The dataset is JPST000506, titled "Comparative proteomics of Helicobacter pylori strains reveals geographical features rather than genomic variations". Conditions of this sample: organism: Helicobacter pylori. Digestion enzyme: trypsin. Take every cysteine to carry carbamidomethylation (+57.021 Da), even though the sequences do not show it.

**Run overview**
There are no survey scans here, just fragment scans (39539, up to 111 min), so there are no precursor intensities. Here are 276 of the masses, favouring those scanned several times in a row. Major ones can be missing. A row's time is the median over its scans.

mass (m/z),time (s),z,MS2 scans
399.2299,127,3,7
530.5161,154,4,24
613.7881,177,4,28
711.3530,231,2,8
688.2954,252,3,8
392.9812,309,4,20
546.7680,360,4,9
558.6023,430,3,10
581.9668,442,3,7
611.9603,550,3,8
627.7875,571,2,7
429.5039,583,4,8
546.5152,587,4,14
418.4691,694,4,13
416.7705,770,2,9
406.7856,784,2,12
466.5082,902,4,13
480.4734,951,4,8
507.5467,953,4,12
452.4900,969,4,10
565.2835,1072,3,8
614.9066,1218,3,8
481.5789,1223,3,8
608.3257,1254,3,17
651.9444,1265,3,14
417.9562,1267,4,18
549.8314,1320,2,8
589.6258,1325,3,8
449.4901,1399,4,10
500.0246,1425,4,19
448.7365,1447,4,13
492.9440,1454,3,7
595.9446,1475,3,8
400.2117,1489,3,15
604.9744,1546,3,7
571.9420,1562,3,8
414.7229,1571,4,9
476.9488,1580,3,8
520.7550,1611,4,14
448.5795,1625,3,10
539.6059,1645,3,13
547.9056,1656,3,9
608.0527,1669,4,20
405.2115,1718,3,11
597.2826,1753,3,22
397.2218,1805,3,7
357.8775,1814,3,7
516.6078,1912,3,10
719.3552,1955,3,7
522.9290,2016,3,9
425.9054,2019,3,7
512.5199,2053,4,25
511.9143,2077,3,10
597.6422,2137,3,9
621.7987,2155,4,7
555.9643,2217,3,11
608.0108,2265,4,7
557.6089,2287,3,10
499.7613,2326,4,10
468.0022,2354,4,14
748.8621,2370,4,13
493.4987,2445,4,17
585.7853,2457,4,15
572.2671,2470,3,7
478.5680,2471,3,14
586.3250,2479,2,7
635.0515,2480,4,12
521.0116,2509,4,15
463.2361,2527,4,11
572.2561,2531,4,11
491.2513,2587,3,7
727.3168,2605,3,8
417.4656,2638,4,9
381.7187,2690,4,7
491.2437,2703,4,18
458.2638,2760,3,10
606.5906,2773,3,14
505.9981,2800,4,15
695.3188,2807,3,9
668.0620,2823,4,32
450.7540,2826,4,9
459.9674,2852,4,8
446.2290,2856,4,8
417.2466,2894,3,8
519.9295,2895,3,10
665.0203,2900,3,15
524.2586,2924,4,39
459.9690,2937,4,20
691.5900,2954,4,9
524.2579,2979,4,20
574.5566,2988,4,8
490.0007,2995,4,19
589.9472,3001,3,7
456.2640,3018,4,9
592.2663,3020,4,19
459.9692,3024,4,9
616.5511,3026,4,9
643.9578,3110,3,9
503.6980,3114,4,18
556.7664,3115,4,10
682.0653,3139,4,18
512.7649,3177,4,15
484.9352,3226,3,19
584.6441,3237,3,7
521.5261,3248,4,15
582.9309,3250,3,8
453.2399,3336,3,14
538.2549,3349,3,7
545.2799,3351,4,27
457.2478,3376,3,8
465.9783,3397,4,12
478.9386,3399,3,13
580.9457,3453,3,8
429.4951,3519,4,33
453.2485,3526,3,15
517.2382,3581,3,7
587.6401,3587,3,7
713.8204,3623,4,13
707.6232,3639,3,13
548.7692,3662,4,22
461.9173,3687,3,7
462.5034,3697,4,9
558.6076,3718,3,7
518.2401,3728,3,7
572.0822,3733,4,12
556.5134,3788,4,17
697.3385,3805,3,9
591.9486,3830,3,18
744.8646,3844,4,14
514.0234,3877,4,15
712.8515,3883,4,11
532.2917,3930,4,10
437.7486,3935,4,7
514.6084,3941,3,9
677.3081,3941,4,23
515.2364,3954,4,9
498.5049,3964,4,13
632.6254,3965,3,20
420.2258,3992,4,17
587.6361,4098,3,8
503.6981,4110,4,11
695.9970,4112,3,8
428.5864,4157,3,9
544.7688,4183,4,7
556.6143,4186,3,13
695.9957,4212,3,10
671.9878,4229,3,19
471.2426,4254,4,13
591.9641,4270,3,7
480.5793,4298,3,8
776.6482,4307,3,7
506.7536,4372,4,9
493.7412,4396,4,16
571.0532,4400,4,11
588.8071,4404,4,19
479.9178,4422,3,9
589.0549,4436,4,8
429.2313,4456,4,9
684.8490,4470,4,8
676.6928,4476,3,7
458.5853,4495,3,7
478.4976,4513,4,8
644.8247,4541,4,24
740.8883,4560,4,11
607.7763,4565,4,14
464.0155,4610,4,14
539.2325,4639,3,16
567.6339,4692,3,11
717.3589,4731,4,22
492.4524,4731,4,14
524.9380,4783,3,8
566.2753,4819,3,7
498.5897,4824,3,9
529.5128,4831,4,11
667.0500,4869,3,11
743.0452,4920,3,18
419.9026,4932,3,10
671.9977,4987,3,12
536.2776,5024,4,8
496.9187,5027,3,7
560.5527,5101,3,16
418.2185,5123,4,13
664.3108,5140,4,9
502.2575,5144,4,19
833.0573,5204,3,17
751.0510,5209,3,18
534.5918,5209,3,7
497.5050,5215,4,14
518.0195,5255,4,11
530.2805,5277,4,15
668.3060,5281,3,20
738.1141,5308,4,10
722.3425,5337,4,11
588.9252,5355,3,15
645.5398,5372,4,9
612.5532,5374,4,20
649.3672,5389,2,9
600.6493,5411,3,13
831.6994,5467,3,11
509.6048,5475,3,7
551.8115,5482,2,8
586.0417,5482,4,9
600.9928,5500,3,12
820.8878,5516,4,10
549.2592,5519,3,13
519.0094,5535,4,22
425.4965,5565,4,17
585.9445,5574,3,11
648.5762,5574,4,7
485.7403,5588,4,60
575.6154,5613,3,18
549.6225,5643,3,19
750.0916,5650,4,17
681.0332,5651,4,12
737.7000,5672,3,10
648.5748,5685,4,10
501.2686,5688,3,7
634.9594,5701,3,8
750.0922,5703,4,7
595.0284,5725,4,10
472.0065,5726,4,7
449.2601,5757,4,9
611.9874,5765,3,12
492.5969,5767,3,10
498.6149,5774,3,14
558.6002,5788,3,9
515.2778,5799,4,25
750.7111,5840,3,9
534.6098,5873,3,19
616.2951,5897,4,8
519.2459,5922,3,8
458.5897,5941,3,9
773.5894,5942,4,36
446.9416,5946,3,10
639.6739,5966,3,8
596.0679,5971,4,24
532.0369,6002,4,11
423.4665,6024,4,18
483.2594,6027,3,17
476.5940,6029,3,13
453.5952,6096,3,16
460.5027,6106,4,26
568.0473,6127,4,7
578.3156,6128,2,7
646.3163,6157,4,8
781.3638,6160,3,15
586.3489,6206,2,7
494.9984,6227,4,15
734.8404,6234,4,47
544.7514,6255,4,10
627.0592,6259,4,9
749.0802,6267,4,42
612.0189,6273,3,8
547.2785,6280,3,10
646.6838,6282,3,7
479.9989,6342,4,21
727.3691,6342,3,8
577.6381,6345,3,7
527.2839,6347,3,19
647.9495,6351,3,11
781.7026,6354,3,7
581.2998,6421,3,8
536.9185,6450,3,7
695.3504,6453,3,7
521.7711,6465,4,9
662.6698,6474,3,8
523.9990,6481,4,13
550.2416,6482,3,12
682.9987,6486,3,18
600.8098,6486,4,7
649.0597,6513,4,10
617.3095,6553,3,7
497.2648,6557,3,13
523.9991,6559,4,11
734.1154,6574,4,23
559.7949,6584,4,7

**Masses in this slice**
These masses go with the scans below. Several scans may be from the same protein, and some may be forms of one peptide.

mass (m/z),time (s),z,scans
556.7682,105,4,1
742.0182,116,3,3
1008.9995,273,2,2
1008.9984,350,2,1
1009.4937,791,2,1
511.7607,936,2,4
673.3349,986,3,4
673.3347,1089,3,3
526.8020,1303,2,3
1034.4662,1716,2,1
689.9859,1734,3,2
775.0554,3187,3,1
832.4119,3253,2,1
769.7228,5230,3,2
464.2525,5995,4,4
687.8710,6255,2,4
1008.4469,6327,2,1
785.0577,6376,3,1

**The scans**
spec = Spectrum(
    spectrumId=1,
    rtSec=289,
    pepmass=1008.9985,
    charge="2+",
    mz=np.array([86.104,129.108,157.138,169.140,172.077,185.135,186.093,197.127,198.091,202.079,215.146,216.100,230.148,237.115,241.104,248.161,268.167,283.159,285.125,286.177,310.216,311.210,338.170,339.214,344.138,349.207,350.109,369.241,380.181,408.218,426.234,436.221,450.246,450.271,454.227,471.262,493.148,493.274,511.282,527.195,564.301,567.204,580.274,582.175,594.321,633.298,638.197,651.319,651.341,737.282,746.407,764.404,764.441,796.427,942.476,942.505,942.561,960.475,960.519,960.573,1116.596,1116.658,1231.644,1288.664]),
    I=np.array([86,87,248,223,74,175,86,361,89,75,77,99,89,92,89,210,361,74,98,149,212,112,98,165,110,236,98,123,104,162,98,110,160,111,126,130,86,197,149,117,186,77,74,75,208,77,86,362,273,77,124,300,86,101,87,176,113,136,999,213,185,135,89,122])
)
Top hit: ALTANGSNGDGVPVLSNTTTK
Confidence: secure
Protein: Helicobacter outer membrane protein (HPATCC43504_01085, A0AAD1DB28)
What each peak is: {"960.519": "y9", "197.127": "internal VP", "268.167": "b3-18", "764.404": "y7", "651.341": "y6", "157.138": "a2", "349.207": "y3", "310.216": "internal PVL", "248.161": "y2", "564.301": "y5", "1116.596": "y11", "942.505": "y9-18", "185.135": "b2", "339.214": "b4-18", "450.246": "y4", "286.177": "b3", "511.282": "internal PVLSN", "471.262": "b5", "454.227": "b5-17", "746.407": "y7-18", "1288.664": "y13", "216.100": "internal NT", "230.148": "y2-18", "1231.644": "y12", "633.298": "y6-18", "202.079": "internal SN"}

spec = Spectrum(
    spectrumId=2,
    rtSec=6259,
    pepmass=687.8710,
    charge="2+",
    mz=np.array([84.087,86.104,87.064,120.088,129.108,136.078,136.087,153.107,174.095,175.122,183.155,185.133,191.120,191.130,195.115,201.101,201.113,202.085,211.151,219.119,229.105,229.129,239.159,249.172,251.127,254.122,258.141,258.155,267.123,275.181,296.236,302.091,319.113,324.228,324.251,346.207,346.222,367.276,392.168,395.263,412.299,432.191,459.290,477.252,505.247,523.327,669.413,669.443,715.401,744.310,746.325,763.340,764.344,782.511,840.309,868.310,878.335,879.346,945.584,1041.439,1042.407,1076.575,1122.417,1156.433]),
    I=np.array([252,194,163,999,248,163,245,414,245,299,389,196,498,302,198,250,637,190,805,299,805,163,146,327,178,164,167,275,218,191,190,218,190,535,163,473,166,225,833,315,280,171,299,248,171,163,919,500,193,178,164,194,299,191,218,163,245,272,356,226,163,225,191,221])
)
Top hit: NSPMYIPLIAQK
Confidence: probable
Protein: a variant or close relative of Deoxyribonuclease YcfH (ycfH, A0AAD1DDE2)
What each peak is: {"669.443": "y6", "346.207": "y3", "945.584": "y8", "459.290": "y4", "1076.575": "y9", "275.181": "y2", "782.511": "y7", "202.085": "b2", "258.141": "y2-17", "136.078": "Imm-Y"}

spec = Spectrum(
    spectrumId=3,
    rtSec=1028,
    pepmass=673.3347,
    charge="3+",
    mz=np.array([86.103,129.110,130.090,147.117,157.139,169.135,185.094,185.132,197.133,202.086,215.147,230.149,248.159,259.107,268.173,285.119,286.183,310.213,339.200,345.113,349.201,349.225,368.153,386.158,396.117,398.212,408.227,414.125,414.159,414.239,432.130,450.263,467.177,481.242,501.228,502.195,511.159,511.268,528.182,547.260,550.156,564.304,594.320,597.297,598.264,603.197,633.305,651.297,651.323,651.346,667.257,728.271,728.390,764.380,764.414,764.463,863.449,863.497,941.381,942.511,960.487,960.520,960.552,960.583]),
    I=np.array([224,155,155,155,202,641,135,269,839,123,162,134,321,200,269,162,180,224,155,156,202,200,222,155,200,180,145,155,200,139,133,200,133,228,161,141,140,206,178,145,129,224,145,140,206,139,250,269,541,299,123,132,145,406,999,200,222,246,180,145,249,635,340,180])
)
Top hit: ALTANGSDGDGVPVLSNTTTK
Confidence: secure
Protein: Helicobacter outer membrane protein (HPATCC43504_01085, A0AAD1DB28) (or a close relative)
What each peak is: {"764.414": "y7", "197.133": "internal VP", "169.135": "internal VP-28", "960.520": "y9", "651.323": "y6", "248.159": "y2", "185.132": "b2", "268.173": "b3-18", "633.305": "y6-18", "863.497": "y8", "310.213": "internal PVL", "564.304": "y5", "598.264": "b7-17", "511.268": "b6-17", "349.201": "y3", "157.139": "a2", "259.107": "internal NGS", "450.263": "y4", "286.183": "b3", "941.381": "b11-18", "345.113": "internal DGDG", "130.090": "y1-17", "147.117": "y1", "339.200": "b4-18", "547.260": "y5-17", "942.511": "y9-18", "597.297": "b7-18", "414.239": "internal VLSN", "230.149": "y2-18", "202.086": "internal SN"}

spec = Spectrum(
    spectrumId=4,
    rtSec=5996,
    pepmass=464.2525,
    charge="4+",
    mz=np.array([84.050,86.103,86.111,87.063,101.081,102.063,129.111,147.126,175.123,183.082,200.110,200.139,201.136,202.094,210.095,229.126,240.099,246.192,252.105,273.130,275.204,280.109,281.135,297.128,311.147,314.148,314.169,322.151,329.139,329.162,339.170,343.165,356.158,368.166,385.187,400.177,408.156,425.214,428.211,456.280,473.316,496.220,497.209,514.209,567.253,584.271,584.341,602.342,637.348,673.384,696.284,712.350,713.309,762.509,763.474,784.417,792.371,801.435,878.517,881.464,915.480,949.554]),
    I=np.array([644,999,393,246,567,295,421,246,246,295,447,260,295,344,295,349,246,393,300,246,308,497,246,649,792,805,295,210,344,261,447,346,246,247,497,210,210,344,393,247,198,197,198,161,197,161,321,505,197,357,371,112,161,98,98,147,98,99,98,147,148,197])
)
Top hit: NAQAQAEILNQAEQVVK
Confidence: secure
Protein: Helicobacter outer membrane protein (HPATCC43504_01085, A0AAD1DB28)
What each peak is: {"314.148": "b3", "602.342": "y5", "385.187": "b4", "428.211": "internal AEQV", "696.284": "b7-17", "673.384": "y6", "329.139": "internal QAE", "584.341": "y5-18", "314.169": "internal AEI", "456.280": "y4-17", "400.177": "internal AQAE", "473.316": "y4", "496.220": "b5-17", "567.253": "b6-17", "584.271": "b6", "713.309": "b7", "915.480": "y8", "784.417": "y7-17", "801.435": "y7"}

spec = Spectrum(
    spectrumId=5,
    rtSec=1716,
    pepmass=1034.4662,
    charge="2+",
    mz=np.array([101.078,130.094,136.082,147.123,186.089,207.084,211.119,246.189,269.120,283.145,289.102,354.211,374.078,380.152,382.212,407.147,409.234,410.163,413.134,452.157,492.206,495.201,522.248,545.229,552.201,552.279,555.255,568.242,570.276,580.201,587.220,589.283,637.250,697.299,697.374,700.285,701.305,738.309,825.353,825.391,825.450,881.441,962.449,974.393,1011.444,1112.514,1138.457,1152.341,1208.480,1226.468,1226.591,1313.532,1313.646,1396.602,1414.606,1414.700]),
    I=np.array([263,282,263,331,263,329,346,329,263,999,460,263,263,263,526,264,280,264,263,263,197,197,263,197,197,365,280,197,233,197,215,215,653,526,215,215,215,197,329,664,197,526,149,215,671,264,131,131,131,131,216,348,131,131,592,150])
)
Top hit: GTNPGQVTSNTWGAGCAYVK
Confidence: probable
Protein: a variant or close relative of Helicobacter outer membrane protein (HPATCC43504_01085, A0AAD1DB28)
What each peak is: {"283.145": "internal PGQ", "1011.444": "y9", "825.391": "y8", "1414.606": "y13", "382.212": "internal PGQV", "246.189": "y2", "409.234": "y3", "555.255": "b6", "410.163": "b5-17", "1112.514": "y10", "186.089": "internal GAG", "269.120": "internal NPG", "452.157": "internal GCAY", "1226.591": "y11", "1313.646": "y12", "1396.602": "y13-18"}

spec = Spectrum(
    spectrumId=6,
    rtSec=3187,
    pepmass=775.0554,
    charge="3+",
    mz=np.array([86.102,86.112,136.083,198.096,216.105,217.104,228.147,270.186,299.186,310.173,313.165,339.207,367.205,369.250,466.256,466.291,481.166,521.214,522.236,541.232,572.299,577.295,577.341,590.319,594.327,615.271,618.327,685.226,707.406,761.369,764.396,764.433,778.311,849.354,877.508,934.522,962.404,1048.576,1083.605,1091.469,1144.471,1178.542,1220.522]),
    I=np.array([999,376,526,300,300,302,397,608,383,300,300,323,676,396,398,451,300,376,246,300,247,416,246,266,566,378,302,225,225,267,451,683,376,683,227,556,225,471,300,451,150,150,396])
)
Top hit: VGIVSSQTNNGAM[Oxidation]NGIGIQVGYK
Confidence: secure
Protein: a variant or close relative of Helicobacter outer membrane protein (HPATCC43504_01085, A0AAD1DB28)
What each peak is: {"764.433": "y7", "367.205": "y3", "270.186": "b3", "594.327": "y5", "934.522": "y9", "1048.576": "y10", "577.295": "y5-17", "466.256": "y4", "369.250": "b4", "310.173": "y2", "877.508": "y8", "707.406": "y6", "1178.542": "y11-17"}

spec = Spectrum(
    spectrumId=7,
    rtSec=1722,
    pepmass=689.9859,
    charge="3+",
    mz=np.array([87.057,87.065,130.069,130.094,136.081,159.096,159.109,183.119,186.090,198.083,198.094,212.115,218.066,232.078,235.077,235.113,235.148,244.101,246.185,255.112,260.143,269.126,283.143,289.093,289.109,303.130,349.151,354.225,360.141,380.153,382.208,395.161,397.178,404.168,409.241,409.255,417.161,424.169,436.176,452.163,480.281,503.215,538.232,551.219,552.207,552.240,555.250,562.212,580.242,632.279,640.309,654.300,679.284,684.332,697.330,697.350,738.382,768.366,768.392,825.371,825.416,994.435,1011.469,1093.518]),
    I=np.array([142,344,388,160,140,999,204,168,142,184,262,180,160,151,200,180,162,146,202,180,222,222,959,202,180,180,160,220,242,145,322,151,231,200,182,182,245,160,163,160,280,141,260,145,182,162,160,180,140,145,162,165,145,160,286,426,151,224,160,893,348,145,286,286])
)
Same neutral mass as scan 5, at another charge and at about the same time. Shared peaks include scan 5's b6, y2 and y3.
Top hit: GTNPGQVTSNTWGAGCAYVK
Confidence: secure
Protein: a variant or close relative of Helicobacter outer membrane protein (HPATCC43504_01085, A0AAD1DB28)
What each peak is: {"283.143": "internal PGQ", "382.208": "internal PGQV", "697.330": "y6", "1011.469": "y9", "480.281": "y4", "538.232": "b6-17", "397.178": "internal NPGQ", "768.366": "y7", "269.126": "internal NPG", "246.185": "y2", "289.093": "internal AGC", "409.241": "y3", "255.112": "b3-18", "303.130": "internal TSN", "640.309": "y5", "452.163": "internal GCAY", "555.250": "b6", "994.435": "y9-17", "87.057": "Imm-N", "186.090": "internal GAG"}

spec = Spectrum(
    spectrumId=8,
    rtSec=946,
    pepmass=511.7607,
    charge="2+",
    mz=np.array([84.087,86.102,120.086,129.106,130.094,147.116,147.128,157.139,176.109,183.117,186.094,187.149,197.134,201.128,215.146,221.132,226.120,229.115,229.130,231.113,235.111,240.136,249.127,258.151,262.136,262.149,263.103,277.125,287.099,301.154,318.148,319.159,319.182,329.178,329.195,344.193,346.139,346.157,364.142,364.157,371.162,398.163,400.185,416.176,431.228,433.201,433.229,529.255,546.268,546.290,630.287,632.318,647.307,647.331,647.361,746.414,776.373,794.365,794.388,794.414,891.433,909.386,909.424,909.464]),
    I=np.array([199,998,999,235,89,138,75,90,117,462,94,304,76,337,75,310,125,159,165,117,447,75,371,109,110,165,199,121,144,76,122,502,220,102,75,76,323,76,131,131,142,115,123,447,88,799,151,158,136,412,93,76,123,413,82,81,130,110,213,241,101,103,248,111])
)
Top hit: LDFTINGDK
Confidence: secure
Protein: Helicobacter outer membrane protein (HPATCC43504_01085, A0AAD1DB28)
What each peak is: {"433.201": "y4", "319.159": "y3", "416.176": "y4-17", "647.331": "y6", "546.290": "y5", "201.128": "a2", "346.139": "internal DFT-18", "909.424": "y8", "794.414": "y7", "229.115": "b2", "529.255": "y5-17", "287.099": "internal NGD", "147.116": "y1", "364.142": "internal DFT", "776.373": "y7-18", "400.185": "internal INGD", "262.136": "y2", "329.178": "internal TIN", "891.433": "y8-18", "630.287": "y6-17", "301.154": "y3-18"}

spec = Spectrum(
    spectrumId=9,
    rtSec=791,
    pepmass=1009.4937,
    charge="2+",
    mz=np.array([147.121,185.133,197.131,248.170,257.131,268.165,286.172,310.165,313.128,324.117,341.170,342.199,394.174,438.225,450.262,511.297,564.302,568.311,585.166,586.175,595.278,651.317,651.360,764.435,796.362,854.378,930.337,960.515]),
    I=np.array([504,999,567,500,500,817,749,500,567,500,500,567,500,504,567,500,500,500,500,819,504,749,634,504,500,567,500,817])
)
The same neutral mass as scan 3, at another charge, but 4 min earlier. Recurring here: scan 3's b2, y4, y5, y6 and y9.
Top hit: ALTANGSDGDGVPVLSNTTTK
Confidence: probable
Protein: Helicobacter outer membrane protein (HPATCC43504_01085, A0AAD1DB28) (or a close relative)
What each peak is: {"185.133": "b2", "268.165": "b3-18", "960.515": "y9", "286.172": "b3", "651.317": "y6", "450.262": "y4", "764.435": "y7", "248.170": "y2", "511.297": "internal PVLSN", "564.302": "y5"}

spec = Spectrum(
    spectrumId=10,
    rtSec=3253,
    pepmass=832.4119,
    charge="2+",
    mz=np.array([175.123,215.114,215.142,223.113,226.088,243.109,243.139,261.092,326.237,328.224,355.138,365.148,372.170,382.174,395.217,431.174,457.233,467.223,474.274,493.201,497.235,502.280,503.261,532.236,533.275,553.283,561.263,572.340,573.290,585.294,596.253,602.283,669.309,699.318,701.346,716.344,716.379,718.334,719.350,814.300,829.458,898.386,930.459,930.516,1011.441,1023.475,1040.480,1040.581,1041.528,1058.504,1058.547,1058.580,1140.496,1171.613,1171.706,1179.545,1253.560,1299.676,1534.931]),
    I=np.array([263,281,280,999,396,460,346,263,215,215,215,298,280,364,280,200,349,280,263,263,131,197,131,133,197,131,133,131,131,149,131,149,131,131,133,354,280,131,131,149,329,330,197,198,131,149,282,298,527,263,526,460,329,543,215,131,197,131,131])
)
Top hit: SYNQIQTINQELGR
Confidence: secure
Protein: Helicobacter outer membrane protein (HPATCC43504_01085, A0AAD1DB28)
What each peak is: {"223.113": "a2", "1171.613": "y10", "1041.528": "y9-17", "1058.547": "y9", "243.109": "internal NQ", "716.344": "b6-18", "457.233": "y4-17", "243.139": "internal EL", "829.458": "y7", "365.148": "b3", "1040.581": "y9-18", "215.114": "y2-17", "215.142": "internal TI", "716.379": "y6", "175.123": "y1", "474.274": "y4", "493.201": "b4", "930.516": "y8", "930.459": "b8-18", "585.294": "y5-17", "699.318": "y6-17", "1299.676": "y11"}

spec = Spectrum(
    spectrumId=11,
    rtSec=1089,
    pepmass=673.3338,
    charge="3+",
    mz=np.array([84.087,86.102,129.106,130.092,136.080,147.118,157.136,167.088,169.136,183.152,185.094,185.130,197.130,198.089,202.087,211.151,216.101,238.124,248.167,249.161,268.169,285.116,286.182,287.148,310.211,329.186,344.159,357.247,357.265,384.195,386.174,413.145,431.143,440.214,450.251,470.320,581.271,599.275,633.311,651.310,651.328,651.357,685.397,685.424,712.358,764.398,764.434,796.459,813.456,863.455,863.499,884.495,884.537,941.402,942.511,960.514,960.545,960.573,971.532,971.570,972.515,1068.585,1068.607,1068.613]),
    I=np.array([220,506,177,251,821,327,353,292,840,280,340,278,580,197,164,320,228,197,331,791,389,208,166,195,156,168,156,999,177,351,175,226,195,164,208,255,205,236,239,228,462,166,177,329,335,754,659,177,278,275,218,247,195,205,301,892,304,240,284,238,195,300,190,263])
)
Same precursor as scan 3. Recurring here: scan 3's b2, b3, y1, y6, y7 and y8.
Top hit: ALTANGSDGDGVPVLSNTTTK
Confidence: probable
Protein: Helicobacter outer membrane protein (HPATCC43504_01085, A0AAD1DB28) (or a close relative)
What each peak is: {"764.398": "y7", "651.328": "y6", "268.169": "b3-18", "157.136": "a2", "712.358": "b8-18", "248.167": "y2", "147.118": "y1", "960.545": "y9", "942.511": "y9-18", "185.130": "b2", "130.092": "y1-17", "633.311": "y6-18", "863.499": "y8", "450.251": "y4", "941.402": "b11-18", "129.106": "y1-18", "286.182": "b3", "310.211": "internal PVL", "344.159": "internal TANG"}

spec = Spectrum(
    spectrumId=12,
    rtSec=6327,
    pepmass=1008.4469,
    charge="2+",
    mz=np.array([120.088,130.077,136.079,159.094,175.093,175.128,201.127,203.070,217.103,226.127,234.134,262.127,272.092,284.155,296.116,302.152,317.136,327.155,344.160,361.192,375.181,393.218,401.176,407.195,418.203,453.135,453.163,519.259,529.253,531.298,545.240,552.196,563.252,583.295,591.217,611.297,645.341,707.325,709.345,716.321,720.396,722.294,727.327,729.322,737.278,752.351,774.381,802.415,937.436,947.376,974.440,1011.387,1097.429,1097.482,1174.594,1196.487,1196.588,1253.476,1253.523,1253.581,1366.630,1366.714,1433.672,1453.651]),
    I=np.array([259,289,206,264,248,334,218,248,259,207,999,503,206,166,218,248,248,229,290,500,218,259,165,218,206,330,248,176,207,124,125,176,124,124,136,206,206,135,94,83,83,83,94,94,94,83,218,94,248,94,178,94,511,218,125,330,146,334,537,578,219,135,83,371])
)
Top hit: NFVSDSLGVCYEVQGGER
Confidence: secure
Protein: Helicobacter outer membrane protein (HPATCC43504_01085, A0AAD1DB28)
What each peak is: {"234.134": "a2", "1253.581": "y11", "262.127": "b2", "361.192": "b3", "1453.651": "y13", "344.160": "b3-17", "317.136": "internal GVC", "937.436": "y8", "1366.630": "y12", "774.381": "y7", "1097.482": "y9", "529.253": "y5-17", "136.079": "Imm-Y", "418.203": "y4", "645.341": "y6", "401.176": "y4-17", "1196.588": "y10", "545.240": "b5-18", "563.252": "b5", "727.327": "y13(2+)"}

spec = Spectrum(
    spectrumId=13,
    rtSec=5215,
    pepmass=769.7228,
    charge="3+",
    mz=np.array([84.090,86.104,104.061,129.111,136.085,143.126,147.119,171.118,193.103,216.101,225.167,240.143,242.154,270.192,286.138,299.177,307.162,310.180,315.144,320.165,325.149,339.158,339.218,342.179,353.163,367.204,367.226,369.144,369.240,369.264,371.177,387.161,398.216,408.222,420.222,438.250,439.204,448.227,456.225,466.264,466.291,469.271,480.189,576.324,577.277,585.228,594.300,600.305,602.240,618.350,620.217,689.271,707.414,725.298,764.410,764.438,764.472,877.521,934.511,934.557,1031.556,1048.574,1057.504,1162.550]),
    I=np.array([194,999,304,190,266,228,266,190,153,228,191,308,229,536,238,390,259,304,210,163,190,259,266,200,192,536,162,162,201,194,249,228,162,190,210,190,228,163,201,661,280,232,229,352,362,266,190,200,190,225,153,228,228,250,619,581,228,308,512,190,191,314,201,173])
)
Relative to scan 6, the neutral mass is about 16.00 Da lighter. The peaks in common include scan 6's b4, y2, y3, y4, y6, y7, y8 and y10.
Top hit: VGIVSSQTNNGAMNGIGIQVGYK
Confidence: probable
Protein: a variant or close relative of Helicobacter outer membrane protein (HPATCC43504_01085, A0AAD1DB28)
What each peak is: {"466.264": "y4", "764.438": "y7", "270.192": "b3", "367.204": "y3", "299.177": "internal GIQ", "577.277": "y5-17", "1048.574": "y10", "877.521": "y8", "310.180": "y2", "147.119": "y1", "387.161": "internal TNNG", "707.414": "y6", "369.240": "b4", "1057.504": "b11", "342.179": "internal NGIG", "1031.556": "y10-17", "934.557": "y9", "1162.550": "y11-17", "448.227": "internal QVGY", "320.165": "internal VGY"}

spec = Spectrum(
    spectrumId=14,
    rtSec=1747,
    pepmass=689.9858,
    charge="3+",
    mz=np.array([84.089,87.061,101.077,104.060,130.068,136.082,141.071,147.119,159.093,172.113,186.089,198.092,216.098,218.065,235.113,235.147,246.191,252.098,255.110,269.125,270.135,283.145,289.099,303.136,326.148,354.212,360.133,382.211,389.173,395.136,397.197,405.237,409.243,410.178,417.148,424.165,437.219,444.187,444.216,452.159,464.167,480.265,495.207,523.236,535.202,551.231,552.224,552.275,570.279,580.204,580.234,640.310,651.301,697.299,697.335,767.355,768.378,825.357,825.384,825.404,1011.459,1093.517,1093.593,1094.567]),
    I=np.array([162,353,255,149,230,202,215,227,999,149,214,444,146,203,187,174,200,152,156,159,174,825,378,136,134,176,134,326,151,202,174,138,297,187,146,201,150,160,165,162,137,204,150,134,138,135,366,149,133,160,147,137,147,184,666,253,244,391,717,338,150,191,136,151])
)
Same precursor as scan 7 and at about the same time. Recurring here: scan 7's y2, y3, y5, y6, y7 and y9.
Top hit: GTNPGQVTSNTWGAGCAYVK
Confidence: probable
Protein: a variant or close relative of Helicobacter outer membrane protein (HPATCC43504_01085, A0AAD1DB28)
What each peak is: {"159.093": "Imm-W", "825.384": "y8", "697.335": "y6", "289.099": "internal AGC", "382.211": "internal PGQV", "409.243": "y3", "768.378": "y7", "141.071": "b2-18", "186.089": "internal GAG", "480.265": "y4", "395.136": "internal CAY", "246.191": "y2", "410.178": "b5-17", "452.159": "internal GCAY", "269.125": "internal NPG", "255.110": "b3-18", "1011.459": "y9", "640.310": "y5", "360.133": "internal AGCA", "570.279": "internal PGQVTS"}

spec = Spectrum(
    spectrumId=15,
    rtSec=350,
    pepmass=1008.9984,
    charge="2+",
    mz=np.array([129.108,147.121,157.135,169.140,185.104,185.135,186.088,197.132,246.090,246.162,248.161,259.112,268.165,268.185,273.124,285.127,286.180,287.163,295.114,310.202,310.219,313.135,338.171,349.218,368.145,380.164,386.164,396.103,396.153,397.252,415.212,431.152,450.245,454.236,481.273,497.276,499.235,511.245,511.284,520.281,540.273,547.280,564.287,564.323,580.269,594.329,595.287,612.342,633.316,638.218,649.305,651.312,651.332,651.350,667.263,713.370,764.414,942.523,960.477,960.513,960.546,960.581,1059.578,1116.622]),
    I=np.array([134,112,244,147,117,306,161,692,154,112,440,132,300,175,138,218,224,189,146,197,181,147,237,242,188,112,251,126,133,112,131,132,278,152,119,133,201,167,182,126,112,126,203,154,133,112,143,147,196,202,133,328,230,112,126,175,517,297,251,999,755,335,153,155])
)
The same precursor as scan 1. Shared peaks include that scan's b2, b3, y2, y4, y5, y6 and y7.
Top hit: ALTANGSNGDGVPVLSNTTTK
Confidence: secure
Protein: Helicobacter outer membrane protein (HPATCC43504_01085, A0AAD1DB28)
What each peak is: {"960.546": "y9", "764.414": "y7", "248.161": "y2", "185.135": "b2", "268.165": "b3-18", "942.523": "y9-18", "450.245": "y4", "157.135": "a2", "349.218": "y3", "651.332": "y6", "286.180": "b3", "564.287": "y5", "633.316": "y6-18", "511.284": "internal PVLSN", "511.245": "b6-17", "1116.622": "y11", "1059.578": "y10", "454.236": "b5-17", "612.342": "internal PVLSNT", "547.280": "y5-17"}

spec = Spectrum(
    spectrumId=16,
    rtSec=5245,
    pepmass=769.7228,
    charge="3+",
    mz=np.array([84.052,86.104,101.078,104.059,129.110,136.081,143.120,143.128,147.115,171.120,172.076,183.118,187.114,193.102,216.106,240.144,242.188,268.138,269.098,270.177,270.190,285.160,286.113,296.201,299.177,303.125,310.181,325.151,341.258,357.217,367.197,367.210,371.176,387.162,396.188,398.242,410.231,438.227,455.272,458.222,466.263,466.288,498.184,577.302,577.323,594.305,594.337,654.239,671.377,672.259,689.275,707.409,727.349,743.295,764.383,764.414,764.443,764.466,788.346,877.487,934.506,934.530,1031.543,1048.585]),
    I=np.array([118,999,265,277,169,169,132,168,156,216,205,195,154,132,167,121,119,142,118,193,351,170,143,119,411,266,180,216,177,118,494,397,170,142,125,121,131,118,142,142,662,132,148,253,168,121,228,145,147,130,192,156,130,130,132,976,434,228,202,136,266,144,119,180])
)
The same precursor as scan 13. The peaks in common include that scan's y1, y2, y3, y4, y6, y7 and y10.
Top hit: VGIVSSQTNNGAMNGIGIQVGYK
Confidence: secure
Protein: a variant or close relative of Helicobacter outer membrane protein (HPATCC43504_01085, A0AAD1DB28)
What each peak is: {"466.263": "y4", "367.197": "y3", "764.443": "y7", "299.177": "internal GIQ", "577.302": "y5-17", "594.337": "y5", "270.177": "b3", "310.181": "y2", "1048.585": "y10", "285.160": "internal NGI", "707.409": "y6", "147.115": "y1", "671.377": "b7", "934.530": "y9", "286.113": "internal NNG", "387.162": "internal TNNG", "877.487": "y8", "398.242": "internal GIQV", "242.188": "a3", "1031.543": "y10-17", "357.217": "internal GIVS"}

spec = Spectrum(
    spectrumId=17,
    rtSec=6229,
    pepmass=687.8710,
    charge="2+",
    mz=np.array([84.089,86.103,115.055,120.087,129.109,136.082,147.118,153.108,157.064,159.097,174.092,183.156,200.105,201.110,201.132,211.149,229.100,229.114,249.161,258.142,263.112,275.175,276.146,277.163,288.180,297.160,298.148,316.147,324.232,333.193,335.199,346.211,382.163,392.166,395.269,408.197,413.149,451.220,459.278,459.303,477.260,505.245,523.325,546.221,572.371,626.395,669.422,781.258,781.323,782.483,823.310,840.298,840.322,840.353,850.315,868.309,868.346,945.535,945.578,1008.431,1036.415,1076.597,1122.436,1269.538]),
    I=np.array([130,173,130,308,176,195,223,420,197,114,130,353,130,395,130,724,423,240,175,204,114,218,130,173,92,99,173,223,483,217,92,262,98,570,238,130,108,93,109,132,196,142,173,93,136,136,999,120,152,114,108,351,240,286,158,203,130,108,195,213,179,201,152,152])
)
Same precursor as scan 2. Recurring here: scan 2's y2, y3, y8 and y9.
Top hit: NSPMYIPLIAQK
Confidence: secure
Protein: a variant or close relative of Deoxyribonuclease YcfH (ycfH, A0AAD1DDE2)
What each peak is: {"669.422": "y6", "392.166": "internal PMY", "324.232": "internal IPL", "346.211": "y3", "395.269": "internal PLIA", "147.118": "y1", "275.175": "y2", "258.142": "y2-17", "1076.597": "y9", "945.578": "y8", "523.325": "internal PLIAQ", "505.245": "internal PMYI", "572.371": "y5", "459.303": "y4", "408.197": "internal MYI", "174.092": "a2", "782.483": "y7", "413.149": "b4-17"}

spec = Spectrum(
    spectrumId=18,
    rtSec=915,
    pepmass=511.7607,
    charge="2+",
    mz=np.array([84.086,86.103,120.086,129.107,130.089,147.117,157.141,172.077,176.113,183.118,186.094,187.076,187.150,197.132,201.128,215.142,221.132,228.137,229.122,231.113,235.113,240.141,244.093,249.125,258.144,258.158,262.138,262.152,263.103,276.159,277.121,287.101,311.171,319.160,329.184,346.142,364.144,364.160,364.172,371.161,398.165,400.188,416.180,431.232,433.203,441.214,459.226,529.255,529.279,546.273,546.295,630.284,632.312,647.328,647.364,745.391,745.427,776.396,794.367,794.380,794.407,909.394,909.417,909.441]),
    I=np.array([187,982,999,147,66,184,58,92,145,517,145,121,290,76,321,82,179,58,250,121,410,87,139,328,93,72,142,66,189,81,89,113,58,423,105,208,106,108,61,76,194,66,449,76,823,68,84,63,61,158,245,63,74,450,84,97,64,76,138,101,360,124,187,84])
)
The same precursor as scan 8. Recurring here: that scan's y1, y2, y3, y4, y5, y6, y7 and y8.
Top hit: LDFTINGDK
Confidence: secure
Protein: Helicobacter outer membrane protein (HPATCC43504_01085, A0AAD1DB28)
What each peak is: {"433.203": "y4", "647.328": "y6", "416.180": "y4-17", "319.160": "y3", "794.407": "y7", "201.128": "a2", "229.122": "b2", "546.295": "y5", "147.117": "y1", "262.138": "y2", "287.101": "internal NGD", "329.184": "internal TIN", "459.226": "b4-18", "909.441": "y8", "776.396": "y7-18", "400.188": "internal INGD", "130.089": "y1-17", "529.255": "y5-17", "630.284": "y6-17", "311.171": "internal TIN-18"}

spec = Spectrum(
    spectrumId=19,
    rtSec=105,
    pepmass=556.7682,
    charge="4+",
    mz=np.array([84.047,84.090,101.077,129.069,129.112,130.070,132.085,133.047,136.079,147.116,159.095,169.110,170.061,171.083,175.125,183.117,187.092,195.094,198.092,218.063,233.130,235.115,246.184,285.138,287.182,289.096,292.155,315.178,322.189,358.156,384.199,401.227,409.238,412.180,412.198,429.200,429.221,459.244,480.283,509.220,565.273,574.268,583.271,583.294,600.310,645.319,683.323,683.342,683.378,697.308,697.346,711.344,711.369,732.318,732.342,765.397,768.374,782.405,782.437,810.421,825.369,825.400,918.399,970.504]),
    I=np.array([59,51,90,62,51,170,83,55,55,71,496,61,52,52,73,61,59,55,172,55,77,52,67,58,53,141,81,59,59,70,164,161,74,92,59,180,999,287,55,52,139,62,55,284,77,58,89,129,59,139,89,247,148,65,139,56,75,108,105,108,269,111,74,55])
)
Compared with scan 7, the neutral mass is about 156.11 Da heavier. The peaks in common include scan 7's y2, y3, y4, y6 and y7. Shifted by that mass: scan 7's b6 to 711.344 (b7 here).
Top hit: RGTNPGQVTSNTWGAGCAYVK
Confidence: secure
Protein: a variant or close relative of Helicobacter outer membrane protein (HPATCC43504_01085, A0AAD1DB28)
What each peak is: {"429.221": "b4", "583.294": "b6", "711.344": "b7", "401.227": "a4", "289.096": "internal AGC", "565.273": "b6-18", "825.400": "y8", "810.421": "b8", "782.437": "a8", "697.346": "y6", "292.155": "b6(2+)", "768.374": "y7", "409.238": "y3", "147.116": "y1", "246.184": "y2", "315.178": "b3", "84.047": "Imm-Q-17", "412.198": "b4-17", "133.047": "Imm-C(cam)", "480.283": "y4", "287.182": "a3", "129.112": "a1"}
Likely interfering peptide: M[Oxidation]ICNDTWSADHFR (3+), giving y2 322.189, y3 459.244, y4 574.268, y5 645.319, y6 732.342

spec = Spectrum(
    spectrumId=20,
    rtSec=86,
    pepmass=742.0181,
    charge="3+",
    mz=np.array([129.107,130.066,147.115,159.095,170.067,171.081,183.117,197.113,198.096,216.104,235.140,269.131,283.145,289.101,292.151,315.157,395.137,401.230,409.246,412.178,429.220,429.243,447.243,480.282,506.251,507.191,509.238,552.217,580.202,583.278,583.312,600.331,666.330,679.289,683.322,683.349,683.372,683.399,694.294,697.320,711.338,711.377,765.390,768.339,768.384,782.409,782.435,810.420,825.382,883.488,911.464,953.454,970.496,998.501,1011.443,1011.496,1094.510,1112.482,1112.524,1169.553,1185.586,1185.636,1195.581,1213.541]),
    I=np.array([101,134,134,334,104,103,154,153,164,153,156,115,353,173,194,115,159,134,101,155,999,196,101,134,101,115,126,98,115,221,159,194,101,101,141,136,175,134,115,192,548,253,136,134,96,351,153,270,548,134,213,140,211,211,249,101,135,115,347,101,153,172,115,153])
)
Same neutral mass as scan 19, at another charge and at about the same time. Shared peaks include scan 19's b6(2+), b7, b8, y1, y3, y4, y7 and y8.
Top hit: RGTNPGQVTSNTWGAGCAYVK
Confidence: secure
Protein: a variant or close relative of Helicobacter outer membrane protein (HPATCC43504_01085, A0AAD1DB28)
What each peak is: {"429.220": "b4", "711.338": "b7", "825.382": "y8", "283.145": "b6-18(2+)", "1112.524": "b11", "810.420": "b8", "583.278": "b6", "911.464": "b9", "970.496": "a10", "998.501": "b10", "292.151": "b6(2+)", "697.320": "y6", "289.101": "internal AGC", "395.137": "internal CAY", "412.178": "b4-17", "782.435": "a8", "683.349": "a7", "1094.510": "b11-18", "147.115": "y1", "401.230": "a4", "480.282": "y4", "509.238": "b5-17", "1195.581": "b12-18", "506.251": "y9(2+)", "409.246": "y3", "447.243": "b9-18(2+)", "1011.496": "y9", "768.384": "y7"}

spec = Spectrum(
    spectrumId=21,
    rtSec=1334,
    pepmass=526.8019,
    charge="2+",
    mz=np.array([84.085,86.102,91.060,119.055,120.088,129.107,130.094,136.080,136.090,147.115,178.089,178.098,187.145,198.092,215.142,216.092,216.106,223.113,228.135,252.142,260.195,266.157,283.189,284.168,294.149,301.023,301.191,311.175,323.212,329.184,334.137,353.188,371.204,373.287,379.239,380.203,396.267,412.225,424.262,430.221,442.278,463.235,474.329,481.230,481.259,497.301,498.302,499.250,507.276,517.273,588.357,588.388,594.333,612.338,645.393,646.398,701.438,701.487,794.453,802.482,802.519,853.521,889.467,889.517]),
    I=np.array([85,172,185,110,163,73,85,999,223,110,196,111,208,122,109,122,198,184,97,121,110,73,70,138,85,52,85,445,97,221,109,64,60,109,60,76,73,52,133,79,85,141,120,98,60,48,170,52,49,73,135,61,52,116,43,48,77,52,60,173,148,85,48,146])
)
Top hit: YSTLNTLIK
Confidence: probable
Next best: YSTLTNLIK (outside chance)
Protein: Helicobacter outer membrane protein (HPATCC43504_01085, A0AAD1DB28)
What each peak is under the best match: {"136.080": "a1", "311.175": "internal TLN-18", "329.184": "internal TLN", "223.113": "a2", "802.519": "y7", "889.517": "y8", "588.357": "y5", "474.329": "y4", "147.115": "y1", "260.195": "y2", "373.287": "y3", "334.137": "b3-18", "701.438": "y6", "889.467": "b8-17"}

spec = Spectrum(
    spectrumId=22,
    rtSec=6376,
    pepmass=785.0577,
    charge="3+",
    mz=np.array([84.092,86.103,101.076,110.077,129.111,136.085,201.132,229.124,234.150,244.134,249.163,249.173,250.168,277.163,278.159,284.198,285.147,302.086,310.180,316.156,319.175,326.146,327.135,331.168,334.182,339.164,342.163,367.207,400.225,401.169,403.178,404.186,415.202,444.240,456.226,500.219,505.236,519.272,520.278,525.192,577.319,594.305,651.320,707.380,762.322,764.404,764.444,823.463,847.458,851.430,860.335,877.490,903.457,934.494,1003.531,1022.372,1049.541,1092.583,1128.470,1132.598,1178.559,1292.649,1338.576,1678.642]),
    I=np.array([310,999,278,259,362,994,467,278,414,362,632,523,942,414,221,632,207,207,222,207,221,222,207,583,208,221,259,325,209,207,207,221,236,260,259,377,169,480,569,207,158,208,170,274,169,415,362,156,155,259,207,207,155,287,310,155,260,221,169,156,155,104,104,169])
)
Top hit: MGIISSQTNNGAMNGIGIQVGYK
Confidence: probable
Protein: a variant or close relative of Helicobacter outer membrane protein (HPATCC43504_01085, A0AAD1DB28)
What each peak is: {"764.444": "y7", "367.207": "y3", "934.494": "y9", "707.380": "y6", "310.180": "y2", "594.305": "y5", "877.490": "y8", "577.319": "y5-17"}

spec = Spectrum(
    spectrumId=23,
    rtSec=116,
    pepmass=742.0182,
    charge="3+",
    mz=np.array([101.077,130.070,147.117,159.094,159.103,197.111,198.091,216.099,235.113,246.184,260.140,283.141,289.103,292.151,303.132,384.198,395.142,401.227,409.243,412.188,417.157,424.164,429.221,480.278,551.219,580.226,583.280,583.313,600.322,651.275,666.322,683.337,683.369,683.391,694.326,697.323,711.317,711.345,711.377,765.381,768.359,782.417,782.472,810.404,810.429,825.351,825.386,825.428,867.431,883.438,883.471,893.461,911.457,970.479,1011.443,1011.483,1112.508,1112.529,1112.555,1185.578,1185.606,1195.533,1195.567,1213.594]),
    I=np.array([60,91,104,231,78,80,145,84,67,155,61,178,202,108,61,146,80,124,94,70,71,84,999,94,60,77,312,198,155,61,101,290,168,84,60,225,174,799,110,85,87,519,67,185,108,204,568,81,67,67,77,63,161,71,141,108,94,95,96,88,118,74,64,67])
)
The same precursor as scan 20. The peaks in common include that scan's b8, b9, y1, y3, y4, y6, y8 and y9.
Top hit: RGTNPGQVTSNTWGAGCAYVK
Confidence: secure
Protein: a variant or close relative of Helicobacter outer membrane protein (HPATCC43504_01085, A0AAD1DB28)
What each peak is: {"429.221": "b4", "711.345": "b7", "825.386": "y8", "782.417": "a8", "583.280": "b6", "159.094": "Imm-W", "697.323": "y6", "283.141": "b6-18(2+)", "911.457": "b9", "246.184": "y2", "198.091": "internal TN-18", "401.227": "a4", "1185.606": "a12", "292.151": "b6(2+)", "810.429": "b8", "1011.483": "y9", "147.117": "y1", "1112.555": "b11", "1112.529": "y10", "409.243": "y3", "480.278": "y4", "768.359": "y7", "216.099": "internal TN", "395.142": "internal CAY", "883.471": "a9", "412.188": "b4-17", "1213.594": "b12", "1195.567": "b12-18", "893.461": "b9-18", "303.132": "internal TSN", "694.326": "b7-17"}

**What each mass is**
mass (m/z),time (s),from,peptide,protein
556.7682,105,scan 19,RGTNPGQVTSNTWGAGCAYVK,a variant or close relative of Helicobacter outer membrane protein (A0AAD1DB28)
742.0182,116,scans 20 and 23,RGTNPGQVTSNTWGAGCAYVK,a variant or close relative of Helicobacter outer membrane protein (A0AAD1DB28)
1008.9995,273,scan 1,ALTANGSNGDGVPVLSNTTTK,Helicobacter outer membrane protein (A0AAD1DB28)
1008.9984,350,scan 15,ALTANGSNGDGVPVLSNTTTK,Helicobacter outer membrane protein (A0AAD1DB28)
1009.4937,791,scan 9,ALTANGSDGDGVPVLSNTTTK,Helicobacter outer membrane protein (A0AAD1DB28) (or a close relative)
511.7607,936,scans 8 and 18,LDFTINGDK,Helicobacter outer membrane protein (A0AAD1DB28)
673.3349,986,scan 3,ALTANGSDGDGVPVLSNTTTK,Helicobacter outer membrane protein (A0AAD1DB28) (or a close relative)
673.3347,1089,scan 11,ALTANGSDGDGVPVLSNTTTK,Helicobacter outer membrane protein (A0AAD1DB28) (or a close relative)
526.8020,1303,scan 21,YSTLNTLIK,Helicobacter outer membrane protein (A0AAD1DB28)
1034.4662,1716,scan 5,GTNPGQVTSNTWGAGCAYVK,a variant or close relative of Helicobacter outer membrane protein (A0AAD1DB28)
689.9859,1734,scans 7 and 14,GTNPGQVTSNTWGAGCAYVK,a variant or close relative of Helicobacter outer membrane protein (A0AAD1DB28)
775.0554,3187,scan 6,VGIVSSQTNNGAM[Oxidation]NGIGIQVGYK,a variant or close relative of Helicobacter outer membrane protein (A0AAD1DB28)
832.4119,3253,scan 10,SYNQIQTINQELGR,Helicobacter outer membrane protein (A0AAD1DB28)
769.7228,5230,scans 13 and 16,VGIVSSQTNNGAMNGIGIQVGYK,a variant or close relative of Helicobacter outer membrane protein (A0AAD1DB28)
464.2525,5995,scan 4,NAQAQAEILNQAEQVVK,Helicobacter outer membrane protein (A0AAD1DB28)
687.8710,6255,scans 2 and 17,NSPMYIPLIAQK,a variant or close relative of ycfH
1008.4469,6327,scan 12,NFVSDSLGVCYEVQGGER,Helicobacter outer membrane protein (A0AAD1DB28)
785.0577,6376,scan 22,MGIISSQTNNGAMNGIGIQVGYK,a variant or close relative of Helicobacter outer membrane protein (A0AAD1DB28)

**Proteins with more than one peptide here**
- Scans 1, 3, 4, 5, 6, 7, 8, 9, 10, 11, 12, 13, 14, 15, 16, 18, 19, 20, 21, 22 and 23: 11 peptides of Helicobacter outer membrane protein (HPATCC43504_01085, A0AAD1DB28) or of its close relatives.